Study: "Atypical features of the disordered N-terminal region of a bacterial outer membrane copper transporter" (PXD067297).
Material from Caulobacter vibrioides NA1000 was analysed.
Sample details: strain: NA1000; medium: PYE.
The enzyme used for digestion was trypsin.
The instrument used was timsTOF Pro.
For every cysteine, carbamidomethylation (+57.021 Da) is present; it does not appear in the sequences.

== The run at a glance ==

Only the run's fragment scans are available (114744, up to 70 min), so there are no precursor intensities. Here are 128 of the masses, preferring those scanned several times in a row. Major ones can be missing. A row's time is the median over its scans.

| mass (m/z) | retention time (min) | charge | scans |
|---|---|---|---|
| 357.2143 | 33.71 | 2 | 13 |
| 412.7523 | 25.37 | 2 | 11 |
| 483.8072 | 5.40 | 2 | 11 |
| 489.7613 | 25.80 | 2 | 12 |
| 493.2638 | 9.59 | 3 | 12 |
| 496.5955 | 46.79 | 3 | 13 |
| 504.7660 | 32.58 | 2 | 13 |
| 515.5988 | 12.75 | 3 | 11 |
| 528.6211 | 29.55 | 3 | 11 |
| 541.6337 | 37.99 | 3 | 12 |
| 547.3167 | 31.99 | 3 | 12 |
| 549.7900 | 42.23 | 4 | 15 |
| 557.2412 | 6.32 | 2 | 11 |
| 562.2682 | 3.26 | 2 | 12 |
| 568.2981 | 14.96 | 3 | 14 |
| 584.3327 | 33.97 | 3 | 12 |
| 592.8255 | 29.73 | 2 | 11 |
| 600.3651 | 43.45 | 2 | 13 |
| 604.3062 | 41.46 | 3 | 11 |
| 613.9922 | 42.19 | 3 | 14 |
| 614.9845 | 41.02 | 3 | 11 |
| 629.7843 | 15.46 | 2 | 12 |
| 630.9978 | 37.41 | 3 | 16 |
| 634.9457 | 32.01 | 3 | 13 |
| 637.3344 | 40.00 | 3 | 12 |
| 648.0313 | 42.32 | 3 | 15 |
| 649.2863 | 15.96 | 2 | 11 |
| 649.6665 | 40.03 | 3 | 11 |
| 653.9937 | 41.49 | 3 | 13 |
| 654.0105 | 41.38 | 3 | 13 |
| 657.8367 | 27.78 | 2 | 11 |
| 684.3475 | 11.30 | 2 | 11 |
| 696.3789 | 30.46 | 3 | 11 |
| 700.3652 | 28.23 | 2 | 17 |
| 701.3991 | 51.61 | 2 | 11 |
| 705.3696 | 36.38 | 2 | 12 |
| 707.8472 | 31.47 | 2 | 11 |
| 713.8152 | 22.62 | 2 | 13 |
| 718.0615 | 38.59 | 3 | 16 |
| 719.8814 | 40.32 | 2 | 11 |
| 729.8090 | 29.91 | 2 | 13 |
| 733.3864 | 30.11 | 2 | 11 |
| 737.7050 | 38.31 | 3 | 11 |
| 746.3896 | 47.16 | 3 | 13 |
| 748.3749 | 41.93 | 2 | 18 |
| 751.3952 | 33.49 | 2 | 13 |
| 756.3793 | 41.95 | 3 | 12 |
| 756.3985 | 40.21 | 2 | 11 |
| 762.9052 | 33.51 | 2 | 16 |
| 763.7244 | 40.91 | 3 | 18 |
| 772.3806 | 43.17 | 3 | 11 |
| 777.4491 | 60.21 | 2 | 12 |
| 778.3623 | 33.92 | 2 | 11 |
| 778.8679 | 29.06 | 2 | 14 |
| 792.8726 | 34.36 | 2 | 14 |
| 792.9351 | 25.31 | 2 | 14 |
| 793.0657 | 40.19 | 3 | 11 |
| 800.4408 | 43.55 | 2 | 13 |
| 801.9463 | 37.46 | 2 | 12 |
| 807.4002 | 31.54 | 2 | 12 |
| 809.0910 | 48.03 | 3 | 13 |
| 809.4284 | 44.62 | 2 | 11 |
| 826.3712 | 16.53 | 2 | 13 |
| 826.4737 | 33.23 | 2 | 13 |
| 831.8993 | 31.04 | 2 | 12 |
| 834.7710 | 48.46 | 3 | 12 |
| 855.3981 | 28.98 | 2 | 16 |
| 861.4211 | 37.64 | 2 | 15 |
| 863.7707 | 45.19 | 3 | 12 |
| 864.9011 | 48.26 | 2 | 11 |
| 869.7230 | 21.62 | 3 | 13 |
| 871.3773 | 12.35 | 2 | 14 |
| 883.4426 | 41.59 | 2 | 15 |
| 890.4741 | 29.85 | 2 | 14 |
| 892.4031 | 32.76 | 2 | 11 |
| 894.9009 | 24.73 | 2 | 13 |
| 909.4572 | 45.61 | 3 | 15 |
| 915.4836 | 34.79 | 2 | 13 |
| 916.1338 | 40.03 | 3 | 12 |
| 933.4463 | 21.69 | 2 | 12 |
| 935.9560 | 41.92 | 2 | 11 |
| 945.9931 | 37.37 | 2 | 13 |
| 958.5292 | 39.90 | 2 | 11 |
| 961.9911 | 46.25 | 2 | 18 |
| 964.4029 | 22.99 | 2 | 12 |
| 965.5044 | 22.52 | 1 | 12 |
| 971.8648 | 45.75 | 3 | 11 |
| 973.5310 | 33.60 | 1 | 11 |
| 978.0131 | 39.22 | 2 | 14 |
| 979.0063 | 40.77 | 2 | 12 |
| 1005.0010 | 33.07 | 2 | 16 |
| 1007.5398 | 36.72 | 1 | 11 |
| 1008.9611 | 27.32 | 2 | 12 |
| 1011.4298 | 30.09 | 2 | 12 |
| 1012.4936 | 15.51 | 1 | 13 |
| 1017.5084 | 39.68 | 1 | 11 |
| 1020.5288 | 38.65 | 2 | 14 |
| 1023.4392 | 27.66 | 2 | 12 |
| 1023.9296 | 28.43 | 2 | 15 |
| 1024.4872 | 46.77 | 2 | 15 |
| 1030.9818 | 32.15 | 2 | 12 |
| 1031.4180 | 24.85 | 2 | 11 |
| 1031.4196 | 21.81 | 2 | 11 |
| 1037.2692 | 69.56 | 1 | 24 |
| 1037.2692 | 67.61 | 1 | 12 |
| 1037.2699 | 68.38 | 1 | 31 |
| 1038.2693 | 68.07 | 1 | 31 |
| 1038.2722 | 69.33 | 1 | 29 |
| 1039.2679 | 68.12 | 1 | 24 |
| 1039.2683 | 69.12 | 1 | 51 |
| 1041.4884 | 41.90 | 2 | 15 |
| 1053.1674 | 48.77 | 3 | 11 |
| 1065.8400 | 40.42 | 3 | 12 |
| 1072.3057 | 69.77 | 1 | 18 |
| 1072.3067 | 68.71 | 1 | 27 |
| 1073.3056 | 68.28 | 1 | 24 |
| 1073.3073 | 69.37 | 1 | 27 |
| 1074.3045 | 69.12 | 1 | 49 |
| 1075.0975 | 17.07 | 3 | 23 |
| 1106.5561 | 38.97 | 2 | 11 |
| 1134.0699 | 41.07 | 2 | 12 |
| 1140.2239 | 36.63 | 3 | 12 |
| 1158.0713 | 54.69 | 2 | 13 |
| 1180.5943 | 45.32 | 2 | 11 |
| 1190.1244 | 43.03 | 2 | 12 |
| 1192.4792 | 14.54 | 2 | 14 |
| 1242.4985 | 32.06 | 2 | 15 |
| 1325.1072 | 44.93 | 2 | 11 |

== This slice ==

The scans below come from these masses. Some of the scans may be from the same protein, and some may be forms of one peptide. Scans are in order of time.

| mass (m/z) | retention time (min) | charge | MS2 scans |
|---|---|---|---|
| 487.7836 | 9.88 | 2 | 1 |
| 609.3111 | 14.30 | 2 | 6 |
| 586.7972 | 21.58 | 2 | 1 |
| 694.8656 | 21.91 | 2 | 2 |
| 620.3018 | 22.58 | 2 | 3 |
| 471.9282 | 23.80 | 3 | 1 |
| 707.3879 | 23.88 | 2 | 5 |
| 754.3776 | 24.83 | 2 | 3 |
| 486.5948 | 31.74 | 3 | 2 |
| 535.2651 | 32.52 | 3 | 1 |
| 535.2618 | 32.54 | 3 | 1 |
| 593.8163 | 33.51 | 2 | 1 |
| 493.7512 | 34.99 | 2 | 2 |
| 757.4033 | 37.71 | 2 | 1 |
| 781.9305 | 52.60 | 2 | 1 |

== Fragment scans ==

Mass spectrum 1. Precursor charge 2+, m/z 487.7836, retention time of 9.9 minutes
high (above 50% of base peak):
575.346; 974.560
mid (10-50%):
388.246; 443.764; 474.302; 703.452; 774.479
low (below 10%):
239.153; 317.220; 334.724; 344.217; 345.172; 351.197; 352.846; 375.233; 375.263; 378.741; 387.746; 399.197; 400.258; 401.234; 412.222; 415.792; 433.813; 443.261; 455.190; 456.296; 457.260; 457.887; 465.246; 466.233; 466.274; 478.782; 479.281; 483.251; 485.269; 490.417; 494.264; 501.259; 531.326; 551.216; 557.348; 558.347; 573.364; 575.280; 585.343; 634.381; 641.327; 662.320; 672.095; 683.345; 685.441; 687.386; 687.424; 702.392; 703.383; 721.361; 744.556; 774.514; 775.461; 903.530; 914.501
Proposed peptides: {"AEAKTVTVR": "secure, 99%"}
Source protein: Large ribosomal subunit protein uL30 (rpmD, B8H4F2)
Annotation: 974.56 = p, 575.35 = y5, 774.48 = y7, 474.30 = y4, 703.45 = y6, 443.26 = y8-H2O++, 479.28 = p-NH3++, 351.20 = b7++, 378.74 = y7-H2O++, 387.75 = y7++, 375.23 = y3, 557.35 = y5-H2O, 685.44 = y6-H2O, 400.26 = internal-AKTV, 501.26 = b5, 903.53 = y8, 456.30 = y4-H2O, 478.78 = p-H2O++, 483.25 = b5-H2O

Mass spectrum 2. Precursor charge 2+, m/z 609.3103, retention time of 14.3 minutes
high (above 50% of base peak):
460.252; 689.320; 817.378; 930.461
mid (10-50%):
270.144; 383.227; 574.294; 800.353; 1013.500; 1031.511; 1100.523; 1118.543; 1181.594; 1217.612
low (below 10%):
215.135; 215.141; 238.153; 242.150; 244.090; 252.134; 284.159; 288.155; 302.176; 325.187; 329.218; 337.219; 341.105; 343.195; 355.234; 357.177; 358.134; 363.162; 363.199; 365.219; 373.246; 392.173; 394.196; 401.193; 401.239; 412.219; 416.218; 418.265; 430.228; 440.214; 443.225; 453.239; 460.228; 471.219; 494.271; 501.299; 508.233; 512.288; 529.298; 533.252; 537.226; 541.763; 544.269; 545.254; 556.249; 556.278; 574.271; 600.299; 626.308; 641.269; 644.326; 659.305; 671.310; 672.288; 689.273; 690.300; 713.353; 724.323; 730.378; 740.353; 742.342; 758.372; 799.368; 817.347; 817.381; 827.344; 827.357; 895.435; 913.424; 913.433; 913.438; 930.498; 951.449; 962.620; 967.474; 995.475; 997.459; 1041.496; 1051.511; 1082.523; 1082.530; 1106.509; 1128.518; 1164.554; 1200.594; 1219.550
Proposed peptides: {"VSTLQDNPSTR": "secure, 99%"}
Source protein: Large ribosomal subunit protein uL30 (rpmD, B8H4F2)
Annotation: 689.32 = y6, 460.25 = y4, 930.46 = y8, 574.29 = y5, 1031.51 = y9, 1217.61 = p, 1118.54 = y10, 1013.50 = y9-H2O, 270.14 = b3-H2O, 800.35 = y7-NH3, 383.23 = b4-H2O, 1100.52 = y10-H2O, 799.37 = y7-H2O, 817.38 = y7, 288.16 = b3, 401.24 = b4, 373.25 = a4, 529.30 = b5, 600.30 = p-H2O++, 626.31 = b6-H2O, 363.20 = y3, 644.33 = b6, 443.23 = y4-NH3, 758.37 = b7, 242.15 = internal-LQ, 430.23 = internal-STLQ, 215.14 = internal-TL, 671.31 = y6-H2O, 740.35 = b7-H2O, 325.19 = internal-TLQ-H2O, 357.18 = internal-LQD, 913.44 = y8-NH3, 358.13 = internal-QDN, 343.20 = internal-TLQ, 471.22 = internal-LQDN

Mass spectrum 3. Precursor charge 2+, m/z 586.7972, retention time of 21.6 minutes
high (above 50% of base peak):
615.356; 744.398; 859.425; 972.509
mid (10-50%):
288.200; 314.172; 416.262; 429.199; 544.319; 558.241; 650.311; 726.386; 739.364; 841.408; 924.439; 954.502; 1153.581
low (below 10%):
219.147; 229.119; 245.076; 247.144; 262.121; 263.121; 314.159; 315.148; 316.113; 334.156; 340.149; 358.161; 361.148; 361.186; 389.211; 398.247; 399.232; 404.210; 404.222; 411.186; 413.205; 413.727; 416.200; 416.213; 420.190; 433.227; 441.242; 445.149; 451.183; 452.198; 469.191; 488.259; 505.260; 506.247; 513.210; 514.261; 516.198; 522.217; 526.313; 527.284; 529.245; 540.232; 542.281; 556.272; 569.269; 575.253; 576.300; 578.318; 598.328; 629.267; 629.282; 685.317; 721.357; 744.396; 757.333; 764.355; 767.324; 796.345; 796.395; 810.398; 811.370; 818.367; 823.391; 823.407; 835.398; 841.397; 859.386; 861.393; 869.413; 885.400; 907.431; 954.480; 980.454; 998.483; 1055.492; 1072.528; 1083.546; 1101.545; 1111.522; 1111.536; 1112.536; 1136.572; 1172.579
Proposed peptides: {"AELDEAQQLR": "secure, 99%"}
Source protein: ATP synthase subunit b (atpF, Q9AB66)
Annotation: 859.43 = y7, 972.51 = y8, 615.36 = y5, 744.40 = y6, 544.32 = y4, 416.26 = y3, 429.20 = b4, 288.20 = y2, 558.24 = b5, 954.50 = y8-H2O, 726.39 = y6-H2O, 841.41 = y7-H2O, 314.17 = b3, 358.16 = internal-ELD, 1101.55 = y9, 540.23 = b5-H2O, 1083.55 = y9-H2O, 316.11 = internal-DEA, 411.19 = b4-H2O, 757.33 = b7, 245.08 = internal-DE, 998.48 = b9, 399.23 = y3-NH3, 542.28 = y9-H2O++, 527.28 = y4-NH3, 229.12 = internal-LD, 340.15 = internal-ELD-H2O, 980.45 = b9-H2O, 629.28 = b6, 598.33 = y5-NH3, 398.25 = y3-H2O, 885.40 = b8, 441.24 = internal-AQQL
Likely co-fragmented peptide: VFNAYATKDAA/2 at m/z 585.79, with 247.14 = b2, 361.19 = b3, 404.21 = y4, 505.26 = y5, 576.30 = y6, 739.36 = y7, 810.40 = y8, 924.44 = y9

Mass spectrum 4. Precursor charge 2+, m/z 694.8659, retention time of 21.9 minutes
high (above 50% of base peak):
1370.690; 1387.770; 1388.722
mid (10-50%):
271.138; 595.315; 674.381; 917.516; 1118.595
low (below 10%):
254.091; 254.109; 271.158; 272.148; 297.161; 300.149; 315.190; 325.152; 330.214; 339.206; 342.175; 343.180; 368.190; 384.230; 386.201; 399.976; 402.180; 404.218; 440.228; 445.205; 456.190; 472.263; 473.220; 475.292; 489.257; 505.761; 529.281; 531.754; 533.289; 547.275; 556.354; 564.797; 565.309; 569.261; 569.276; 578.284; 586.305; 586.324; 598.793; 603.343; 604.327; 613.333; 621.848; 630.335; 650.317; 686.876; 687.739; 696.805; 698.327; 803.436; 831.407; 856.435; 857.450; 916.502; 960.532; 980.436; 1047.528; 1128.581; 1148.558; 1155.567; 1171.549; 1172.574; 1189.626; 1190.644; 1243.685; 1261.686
Proposed peptides: {"QAAAMLEAAKADAK": "secure, 99%"}
Source protein: ATP synthase subunit b (atpF, Q9AB66)
Annotation: 1388.72 = p, 595.32 = y12++, 1118.60 = y11, 271.14 = b3, 674.38 = y7, 1189.63 = y12, 916.50 = y9, 456.19 = b5-NH3, 803.44 = y8, 325.15 = b4-NH3, 404.22 = y4, 473.22 = b5, 586.32 = y6-NH3, 603.34 = y6, 254.11 = b3-NH3, 569.28 = b6-NH3, 386.20 = y4-H2O, 342.18 = b4, 698.33 = b7-NH3, 586.31 = b6

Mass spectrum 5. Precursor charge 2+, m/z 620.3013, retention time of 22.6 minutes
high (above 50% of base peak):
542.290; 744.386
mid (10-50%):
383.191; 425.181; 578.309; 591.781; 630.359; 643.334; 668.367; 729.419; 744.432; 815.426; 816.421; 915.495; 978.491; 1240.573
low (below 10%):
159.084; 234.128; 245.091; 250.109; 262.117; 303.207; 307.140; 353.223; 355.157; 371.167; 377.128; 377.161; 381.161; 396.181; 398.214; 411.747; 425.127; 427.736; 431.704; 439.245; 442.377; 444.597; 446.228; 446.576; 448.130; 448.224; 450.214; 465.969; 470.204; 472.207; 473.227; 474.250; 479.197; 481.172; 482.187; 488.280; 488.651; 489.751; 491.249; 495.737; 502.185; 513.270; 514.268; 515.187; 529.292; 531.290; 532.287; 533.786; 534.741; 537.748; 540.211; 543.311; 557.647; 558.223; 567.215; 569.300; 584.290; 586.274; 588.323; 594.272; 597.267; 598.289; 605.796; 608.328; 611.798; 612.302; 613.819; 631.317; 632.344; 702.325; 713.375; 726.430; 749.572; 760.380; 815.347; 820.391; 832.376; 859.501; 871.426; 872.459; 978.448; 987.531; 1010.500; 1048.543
Proposed peptides: {"FNYATNPEGVK": "secure, 99%"}
Source protein: Family 67 glycosyl hydrolase protein (CCNA_00578, A0A0H3C783)
Annotation: 744.39 = y7, 978.49 = y9, 643.33 = y6, 425.18 = b3, 815.43 = y8, 383.19 = internal-PEGV, 234.13 = a2, 612.30 = p-NH3++ isotope, 489.75 = y9++, 611.80 = p-NH3++, 262.12 = b2, 245.09 = b2-NH3, 529.29 = y5, 303.21 = y3, 479.20 = b4-NH3, 597.27 = b5

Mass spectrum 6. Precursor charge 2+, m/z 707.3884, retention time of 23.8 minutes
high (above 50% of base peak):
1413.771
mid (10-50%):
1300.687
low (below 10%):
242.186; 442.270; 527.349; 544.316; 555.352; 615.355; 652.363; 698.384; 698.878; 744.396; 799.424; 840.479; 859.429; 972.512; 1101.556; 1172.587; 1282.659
Compared with scan 3, the neutral mass is about 241.18 Da heavier. Shared peaks include that scan's y4, y5, y6, y7, y8 and y9. Moved by the same mass: that scan's b3 to 555.35 (b5 here), b5 to 799.42 (b7 here).
Proposed peptides: {"IKAELDEAQQLR": "secure, 99%"}
Source protein: ATP synthase subunit b (atpF, Q9AB66)
Annotation: 1413.77 = p, 1300.69 = y11, 1172.59 = y10, 859.43 = y7, 615.36 = y5, 744.40 = y6, 972.51 = y8, 242.19 = b2, 544.32 = y4, 555.35 = b5, 1101.56 = y9, 1282.66 = y11-H2O, 698.88 = p-NH3++, 442.27 = b4, 698.38 = p-H2O++, 652.36 = b6-H2O, 799.42 = b7

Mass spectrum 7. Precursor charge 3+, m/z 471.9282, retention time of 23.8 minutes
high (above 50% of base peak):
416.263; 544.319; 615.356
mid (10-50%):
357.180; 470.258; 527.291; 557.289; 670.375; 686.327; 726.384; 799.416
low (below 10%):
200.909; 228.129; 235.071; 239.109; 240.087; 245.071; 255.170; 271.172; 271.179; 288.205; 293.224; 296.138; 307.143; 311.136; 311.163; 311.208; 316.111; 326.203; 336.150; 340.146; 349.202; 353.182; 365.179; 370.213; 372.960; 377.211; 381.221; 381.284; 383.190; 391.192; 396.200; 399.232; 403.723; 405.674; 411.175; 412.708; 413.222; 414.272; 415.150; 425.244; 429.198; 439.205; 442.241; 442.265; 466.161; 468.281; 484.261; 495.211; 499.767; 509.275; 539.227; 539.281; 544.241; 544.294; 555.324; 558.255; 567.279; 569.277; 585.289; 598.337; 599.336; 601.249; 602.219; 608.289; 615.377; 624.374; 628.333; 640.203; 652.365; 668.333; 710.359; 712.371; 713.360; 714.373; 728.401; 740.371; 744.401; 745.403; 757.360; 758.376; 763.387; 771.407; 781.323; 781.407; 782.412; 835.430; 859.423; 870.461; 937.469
Same neutral mass as scan 6, at another charge and at about the same time. Shared peaks include that scan's b4, b7, y4, y5, y6 and y7.
Proposed peptides: {"IKAELDEAQQLR": "secure, 99%"}
Source protein: ATP synthase subunit b (atpF, Q9AB66)
Annotation: 544.32 = y4, 615.36 = y5, 416.26 = y3, 527.29 = y4-NH3, 799.42 = b7, 726.38 = y6-H2O, 670.38 = b6, 288.21 = y2, 442.27 = b4, 870.46 = b8, 425.24 = b4-NH3, 429.20 = internal-AELD, 652.37 = b6-H2O, 414.27 = a4, 598.34 = y5-NH3, 744.40 = y6, 859.42 = y7, 399.23 = y3-NH3, 316.11 = internal-DEA, 782.41 = b7-H2O isotope, 781.41 = b7-H2O, 271.18 = y2-NH3

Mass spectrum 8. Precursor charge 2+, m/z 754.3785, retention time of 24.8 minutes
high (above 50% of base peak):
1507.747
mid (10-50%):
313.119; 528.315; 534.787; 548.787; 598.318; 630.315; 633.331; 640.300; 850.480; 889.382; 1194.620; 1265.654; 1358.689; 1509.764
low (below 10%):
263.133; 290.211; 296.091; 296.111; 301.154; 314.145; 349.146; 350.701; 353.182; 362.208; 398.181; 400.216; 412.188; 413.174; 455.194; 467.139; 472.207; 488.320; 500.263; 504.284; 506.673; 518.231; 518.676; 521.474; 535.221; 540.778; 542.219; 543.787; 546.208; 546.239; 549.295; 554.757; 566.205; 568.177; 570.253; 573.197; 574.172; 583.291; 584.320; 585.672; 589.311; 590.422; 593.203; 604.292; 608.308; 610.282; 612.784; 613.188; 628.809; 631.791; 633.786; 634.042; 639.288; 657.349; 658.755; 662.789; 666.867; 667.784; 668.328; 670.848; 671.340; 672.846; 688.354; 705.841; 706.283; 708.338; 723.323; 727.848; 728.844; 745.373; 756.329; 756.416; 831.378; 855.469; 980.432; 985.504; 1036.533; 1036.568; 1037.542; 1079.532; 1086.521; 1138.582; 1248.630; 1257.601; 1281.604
Proposed peptides: {"NQAGTGEAQYVTIR": "probable, 90%"}
Source protein: TonB-dependent receptor (CCNA_00598, A0A0H3C5U6)
Annotation: 1507.75 = p, 1194.62 = y11, 633.33 = y12++, 850.48 = y7, 1265.65 = y12, 688.35 = y13-H2O++, 314.15 = b3, 1037.54 = y9 isotope, 488.32 = y4, 1036.53 = y9, 1248.63 = y12-NH3, 745.37 = p-H2O++, 455.19 = b5-NH3, 472.21 = b5

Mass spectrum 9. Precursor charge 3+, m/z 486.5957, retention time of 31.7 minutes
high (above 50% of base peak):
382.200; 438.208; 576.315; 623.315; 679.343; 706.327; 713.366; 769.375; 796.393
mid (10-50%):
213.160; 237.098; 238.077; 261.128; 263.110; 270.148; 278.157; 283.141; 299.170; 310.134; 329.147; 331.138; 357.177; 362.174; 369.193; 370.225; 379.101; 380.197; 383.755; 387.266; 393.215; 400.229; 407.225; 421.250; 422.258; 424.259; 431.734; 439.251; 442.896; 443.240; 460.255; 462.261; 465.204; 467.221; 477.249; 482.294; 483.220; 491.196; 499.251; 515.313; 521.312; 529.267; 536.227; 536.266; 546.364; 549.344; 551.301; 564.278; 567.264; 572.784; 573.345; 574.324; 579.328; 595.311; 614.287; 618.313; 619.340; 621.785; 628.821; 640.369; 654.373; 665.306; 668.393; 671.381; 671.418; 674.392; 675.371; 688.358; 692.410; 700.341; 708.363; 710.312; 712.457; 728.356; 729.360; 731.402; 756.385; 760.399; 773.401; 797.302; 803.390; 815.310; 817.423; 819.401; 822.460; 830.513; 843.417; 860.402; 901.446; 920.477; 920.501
Proposed peptides: {"LVTPEVIAVHENH": "probable, 90%"}
Source protein: Family 67 glycosyl hydrolase protein (CCNA_00578, A0A0H3C783)
Annotation: 706.33 = y6, 623.32 = y11++, 536.23 = y4, 213.16 = b2, 572.78 = y10++, 819.40 = y7, 521.31 = b10-H2O++, 564.28 = y10-NH3++, 901.45 = y8-NH3

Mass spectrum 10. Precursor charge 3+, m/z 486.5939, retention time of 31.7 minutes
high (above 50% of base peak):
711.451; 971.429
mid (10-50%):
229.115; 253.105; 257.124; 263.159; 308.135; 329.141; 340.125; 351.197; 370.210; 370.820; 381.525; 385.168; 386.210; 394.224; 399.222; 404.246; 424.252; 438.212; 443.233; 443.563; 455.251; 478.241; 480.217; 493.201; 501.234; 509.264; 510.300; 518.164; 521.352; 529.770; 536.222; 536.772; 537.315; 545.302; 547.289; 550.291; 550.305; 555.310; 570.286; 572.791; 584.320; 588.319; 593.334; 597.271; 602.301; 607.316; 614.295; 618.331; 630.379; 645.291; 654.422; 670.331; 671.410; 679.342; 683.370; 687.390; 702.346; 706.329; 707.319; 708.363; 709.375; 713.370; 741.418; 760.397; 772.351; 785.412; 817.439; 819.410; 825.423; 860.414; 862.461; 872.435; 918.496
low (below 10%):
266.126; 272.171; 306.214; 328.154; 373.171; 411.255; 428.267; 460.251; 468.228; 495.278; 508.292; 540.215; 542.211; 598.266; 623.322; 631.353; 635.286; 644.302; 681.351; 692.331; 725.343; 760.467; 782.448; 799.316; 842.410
Same precursor as scan 9 and at about the same time. Shared peaks include scan 9's y4, y6, y7, y10++ and y11++.
Proposed peptides: {"LVTPEVIAVHENH": "probable, 90%"}
Source protein: Family 67 glycosyl hydrolase protein (CCNA_00578, A0A0H3C783)
Annotation: 572.79 = y10++, 536.22 = y4, 819.41 = y7, 706.33 = y6, 918.50 = y8, 411.26 = b4, 635.29 = y5, 623.32 = y11++

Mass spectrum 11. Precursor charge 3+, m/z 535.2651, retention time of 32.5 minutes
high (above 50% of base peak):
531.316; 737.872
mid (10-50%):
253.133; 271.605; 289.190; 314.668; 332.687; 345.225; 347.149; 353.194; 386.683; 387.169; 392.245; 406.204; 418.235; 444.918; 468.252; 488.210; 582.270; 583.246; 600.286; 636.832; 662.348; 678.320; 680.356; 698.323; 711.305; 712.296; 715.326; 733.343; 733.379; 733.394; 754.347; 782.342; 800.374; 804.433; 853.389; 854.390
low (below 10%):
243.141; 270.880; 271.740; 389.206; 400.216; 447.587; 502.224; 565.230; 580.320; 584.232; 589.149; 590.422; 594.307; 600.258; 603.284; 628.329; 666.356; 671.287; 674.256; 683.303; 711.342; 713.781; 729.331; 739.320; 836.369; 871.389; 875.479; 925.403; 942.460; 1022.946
Proposed peptides: {"EDAERQAAAMLEAAK": "secure, 99%"}
Source protein: ATP synthase subunit b (atpF, Q9AB66)
Annotation: 531.32 = y5, 737.87 = y14++, 680.36 = y13++, 782.34 = b7-H2O, 711.31 = b6-H2O, 733.39 = y7, 418.24 = y4, 712.30 = b6-NH3, 804.43 = y8, 289.19 = y3, 662.35 = y6, 853.39 = b8-H2O, 583.25 = b5-H2O, 729.33 = b14++, 875.48 = y9, 400.22 = y4-H2O, 580.32 = y11++, 871.39 = b8, 584.23 = b5-NH3, 925.40 = b9-NH3

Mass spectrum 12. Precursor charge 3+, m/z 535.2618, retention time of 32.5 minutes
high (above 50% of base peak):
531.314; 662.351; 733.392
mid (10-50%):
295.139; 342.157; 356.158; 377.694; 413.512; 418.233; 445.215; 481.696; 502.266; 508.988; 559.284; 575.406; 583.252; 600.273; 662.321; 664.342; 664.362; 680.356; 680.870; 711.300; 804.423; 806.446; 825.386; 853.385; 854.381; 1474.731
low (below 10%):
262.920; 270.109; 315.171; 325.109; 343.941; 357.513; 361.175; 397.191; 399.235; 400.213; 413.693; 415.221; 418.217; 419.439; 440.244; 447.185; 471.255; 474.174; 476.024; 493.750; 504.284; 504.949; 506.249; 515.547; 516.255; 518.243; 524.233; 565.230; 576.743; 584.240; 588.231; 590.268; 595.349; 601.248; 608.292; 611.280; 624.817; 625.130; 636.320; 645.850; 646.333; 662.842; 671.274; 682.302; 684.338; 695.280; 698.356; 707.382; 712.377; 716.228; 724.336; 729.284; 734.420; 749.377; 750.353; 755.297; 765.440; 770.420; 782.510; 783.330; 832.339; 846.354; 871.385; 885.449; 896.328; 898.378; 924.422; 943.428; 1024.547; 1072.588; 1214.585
The same precursor as scan 11 and at about the same time. Recurring here: scan 11's b8, y4, y5, y6, y7, y8 and y13++.
Proposed peptides: {"EDAERQAAAMLEAAK": "secure, 99%"}
Source protein: ATP synthase subunit b (atpF, Q9AB66)
Annotation: 733.39 = y7, 531.31 = y5, 662.35 = y6, 1474.73 = y14, 711.30 = b6-H2O, 854.38 = b8-NH3, 804.42 = y8, 680.36 = y13++, 853.39 = b8-H2O, 356.16 = b6-H2O++, 418.23 = y4, 502.27 = y10++, 583.25 = b5-H2O, 636.32 = y12-NH3++, 400.21 = y4-H2O, 493.75 = y10-NH3++, 871.39 = b8, 924.42 = b9-H2O, 601.25 = b5, 783.33 = b7-NH3, 584.24 = b5-NH3

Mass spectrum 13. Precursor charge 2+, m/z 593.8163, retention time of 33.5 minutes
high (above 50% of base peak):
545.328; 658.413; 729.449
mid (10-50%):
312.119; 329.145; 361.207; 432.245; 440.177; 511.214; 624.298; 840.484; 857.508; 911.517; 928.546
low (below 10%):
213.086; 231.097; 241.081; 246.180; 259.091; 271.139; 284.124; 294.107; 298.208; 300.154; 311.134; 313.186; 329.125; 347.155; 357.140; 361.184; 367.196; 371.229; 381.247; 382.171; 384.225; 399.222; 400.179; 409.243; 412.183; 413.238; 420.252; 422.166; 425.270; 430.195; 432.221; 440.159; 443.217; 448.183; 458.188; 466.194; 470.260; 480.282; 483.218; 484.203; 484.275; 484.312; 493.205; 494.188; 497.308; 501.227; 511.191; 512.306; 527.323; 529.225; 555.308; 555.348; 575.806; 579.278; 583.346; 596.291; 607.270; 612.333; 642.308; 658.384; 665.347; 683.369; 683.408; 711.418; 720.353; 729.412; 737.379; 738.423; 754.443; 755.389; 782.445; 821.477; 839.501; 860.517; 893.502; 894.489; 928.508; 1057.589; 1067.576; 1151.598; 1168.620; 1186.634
Proposed peptides: {"EEAQALLADVK": "secure, 99%"}
Source protein: ATP synthase subunit b (atpF, Q9AB66)
Annotation: 729.45 = y7, 658.41 = y6, 545.33 = y5, 928.55 = y9, 432.25 = y4, 511.21 = b5-H2O, 857.51 = y8, 440.18 = b4-H2O, 840.48 = y8-NH3, 312.12 = b3-H2O, 361.21 = y3, 911.52 = y9-NH3, 329.15 = internal-EAQ, 624.30 = b6-H2O, 246.18 = y2, 231.10 = a2, 259.09 = b2, 529.23 = b5, 420.25 = y8-H2O++, 311.13 = internal-EAQ-H2O, 241.08 = b2-H2O, 1186.63 = p, 300.15 = internal-LAD, 642.31 = b6, 458.19 = b4, 1057.59 = y10, 737.38 = b7-H2O, 384.23 = internal-AQAL, 413.24 = internal-LLAD, 399.22 = internal-LADV, 271.14 = internal-AQA, 313.19 = internal-QAL, 755.39 = b7, 527.32 = y5-H2O, 839.50 = y8-H2O, 430.20 = a4, 501.23 = a5, 400.18 = internal-EAQA

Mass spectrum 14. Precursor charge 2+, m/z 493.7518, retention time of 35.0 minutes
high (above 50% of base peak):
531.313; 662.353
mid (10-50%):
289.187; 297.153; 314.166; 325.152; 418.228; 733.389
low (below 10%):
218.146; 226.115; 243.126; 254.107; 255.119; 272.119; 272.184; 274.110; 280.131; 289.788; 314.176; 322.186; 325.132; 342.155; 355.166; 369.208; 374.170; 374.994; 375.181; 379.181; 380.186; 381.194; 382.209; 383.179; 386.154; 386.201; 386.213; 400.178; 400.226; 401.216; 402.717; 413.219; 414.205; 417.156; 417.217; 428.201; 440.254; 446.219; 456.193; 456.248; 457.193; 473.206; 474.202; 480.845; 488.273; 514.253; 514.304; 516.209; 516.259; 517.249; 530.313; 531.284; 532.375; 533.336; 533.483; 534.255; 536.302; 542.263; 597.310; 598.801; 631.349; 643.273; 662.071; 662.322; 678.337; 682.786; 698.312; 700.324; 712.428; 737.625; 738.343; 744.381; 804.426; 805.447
Relative to scan 12, the neutral mass is about 617.27 Da lighter. Shared peaks include that scan's y4, y5, y6, y7 and y8.
Proposed peptides: {"[-17.0265]-QAAAMLEAAK": "secure, 99%"}
Source protein: ATP synthase subunit b (atpF, Q9AB66)
Annotation: 662.35 = y6, 531.31 = y5, 733.39 = y7, 325.15 = b4, 289.19 = y3, 418.23 = y4, 297.15 = a4, 456.19 = b5, 698.31 = b7, 402.72 = y8++, 804.43 = y8, 226.12 = a3

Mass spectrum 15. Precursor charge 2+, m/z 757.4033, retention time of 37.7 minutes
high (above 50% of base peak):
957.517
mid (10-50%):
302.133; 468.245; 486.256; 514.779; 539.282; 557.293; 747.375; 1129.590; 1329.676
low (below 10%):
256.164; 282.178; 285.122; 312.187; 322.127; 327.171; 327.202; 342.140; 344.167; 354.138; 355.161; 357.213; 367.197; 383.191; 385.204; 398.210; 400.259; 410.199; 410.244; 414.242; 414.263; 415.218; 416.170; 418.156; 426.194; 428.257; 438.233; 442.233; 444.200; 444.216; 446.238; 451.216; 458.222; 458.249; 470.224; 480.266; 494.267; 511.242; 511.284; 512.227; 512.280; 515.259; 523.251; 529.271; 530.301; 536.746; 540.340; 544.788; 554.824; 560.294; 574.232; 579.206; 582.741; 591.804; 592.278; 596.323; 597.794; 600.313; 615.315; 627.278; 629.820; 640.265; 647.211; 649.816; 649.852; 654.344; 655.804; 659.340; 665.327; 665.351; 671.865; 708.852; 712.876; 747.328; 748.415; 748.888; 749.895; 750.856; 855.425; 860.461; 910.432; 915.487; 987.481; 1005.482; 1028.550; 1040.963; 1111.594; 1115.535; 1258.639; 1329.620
Proposed peptides: {"AIAETAPIFADAPAR": "secure, 99%"}
Source protein: Family 67 glycosyl hydrolase protein (CCNA_00578, A0A0H3C783)
Annotation: 957.52 = y9, 747.38 = y7, 557.29 = b6, 1129.59 = y11, 539.28 = b6-H2O, 468.25 = b5-H2O, 302.13 = internal-AET, 486.26 = b5, 1329.68 = y13, 514.78 = y10++, 1028.55 = y10, 654.34 = b7, 355.16 = internal-ADAP, 414.24 = y4, 529.27 = y5, 860.46 = y8, 629.82 = y12++, 600.31 = y6, 385.20 = b4, 256.16 = b3, 357.21 = a4, 1111.59 = y11-H2O, 665.35 = y13++, 415.22 = internal-IAET, 748.89 = p-NH3++, 367.20 = b4-H2O, 282.18 = internal-API, 615.32 = internal-PIFADA, 712.88 = y14-H2O++, 1258.64 = y12

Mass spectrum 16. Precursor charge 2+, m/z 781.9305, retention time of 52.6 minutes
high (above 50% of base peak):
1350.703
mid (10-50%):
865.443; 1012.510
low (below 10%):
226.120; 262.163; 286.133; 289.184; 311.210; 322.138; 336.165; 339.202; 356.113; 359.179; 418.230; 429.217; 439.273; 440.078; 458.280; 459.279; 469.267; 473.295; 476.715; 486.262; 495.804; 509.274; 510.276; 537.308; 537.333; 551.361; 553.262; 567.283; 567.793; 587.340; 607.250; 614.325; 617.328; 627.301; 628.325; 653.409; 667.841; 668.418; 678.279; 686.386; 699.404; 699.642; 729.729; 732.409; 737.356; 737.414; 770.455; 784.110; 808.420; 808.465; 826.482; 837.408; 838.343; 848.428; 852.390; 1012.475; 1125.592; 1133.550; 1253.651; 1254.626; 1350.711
Proposed peptides: {"VLPGALFGALDGYAAK": "secure, 99%"}
Source protein: ATP synthase subunit b (atpF, Q9AB66)
Annotation: 1350.70 = y14, 865.44 = y9, 1012.51 = y10, 808.42 = y8, 339.20 = internal-LPGA, 226.12 = internal-PGA, 1125.59 = y11, 1253.65 = y13, 509.27 = y5, 826.48 = b9, 289.18 = y3, 551.36 = b6, 808.47 = b9-H2O

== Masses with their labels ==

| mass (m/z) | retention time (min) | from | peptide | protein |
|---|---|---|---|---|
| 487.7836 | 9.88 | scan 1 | AEAKTVTVR | rpmD |
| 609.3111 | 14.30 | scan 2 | VSTLQDNPSTR | rpmD |
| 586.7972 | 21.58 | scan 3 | AELDEAQQLR | atpF |
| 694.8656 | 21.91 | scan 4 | QAAAMLEAAKADAK | atpF |
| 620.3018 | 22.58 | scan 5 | FNYATNPEGVK | Family 67 glycosyl hydrolase protein (A0A0H3C783) |
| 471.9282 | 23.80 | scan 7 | IKAELDEAQQLR | atpF |
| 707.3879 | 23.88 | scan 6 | IKAELDEAQQLR | atpF |
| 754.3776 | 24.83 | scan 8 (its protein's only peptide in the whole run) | NQAGTGEAQYVTIR | TonB-dependent receptor (A0A0H3C5U6) (rests on one peptide) |
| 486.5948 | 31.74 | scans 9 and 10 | LVTPEVIAVHENH | Family 67 glycosyl hydrolase protein (A0A0H3C783) |
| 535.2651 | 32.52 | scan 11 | EDAERQAAAMLEAAK | atpF |
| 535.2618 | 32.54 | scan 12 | EDAERQAAAMLEAAK | atpF |
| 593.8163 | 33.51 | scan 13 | EEAQALLADVK | atpF |
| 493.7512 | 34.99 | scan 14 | [-17.0265]-QAAAMLEAAK | atpF |
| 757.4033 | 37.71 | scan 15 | AIAETAPIFADAPAR | Family 67 glycosyl hydrolase protein (A0A0H3C783) |
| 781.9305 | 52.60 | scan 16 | VLPGALFGALDGYAAK | atpF |

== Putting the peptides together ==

- Scans 1 and 2: 2 peptides of Large ribosomal subunit protein uL30 (rpmD, B8H4F2). These scans cover residues 2-10 and 37-47 of its 61 residues.
- Scans 3, 4, 6, 7, 11, 12, 13, 14 and 16: 7 peptides of ATP synthase subunit b (atpF, Q9AB66). These scans cover residues 32-70 and 74-92 of its 169 residues.
- Scans 5, 9, 10 and 15: 3 peptides of Family 67 glycosyl hydrolase protein (CCNA_00578, A0A0H3C783). These scans cover residues 34-48, 305-315 and 833-845 of its 845 residues.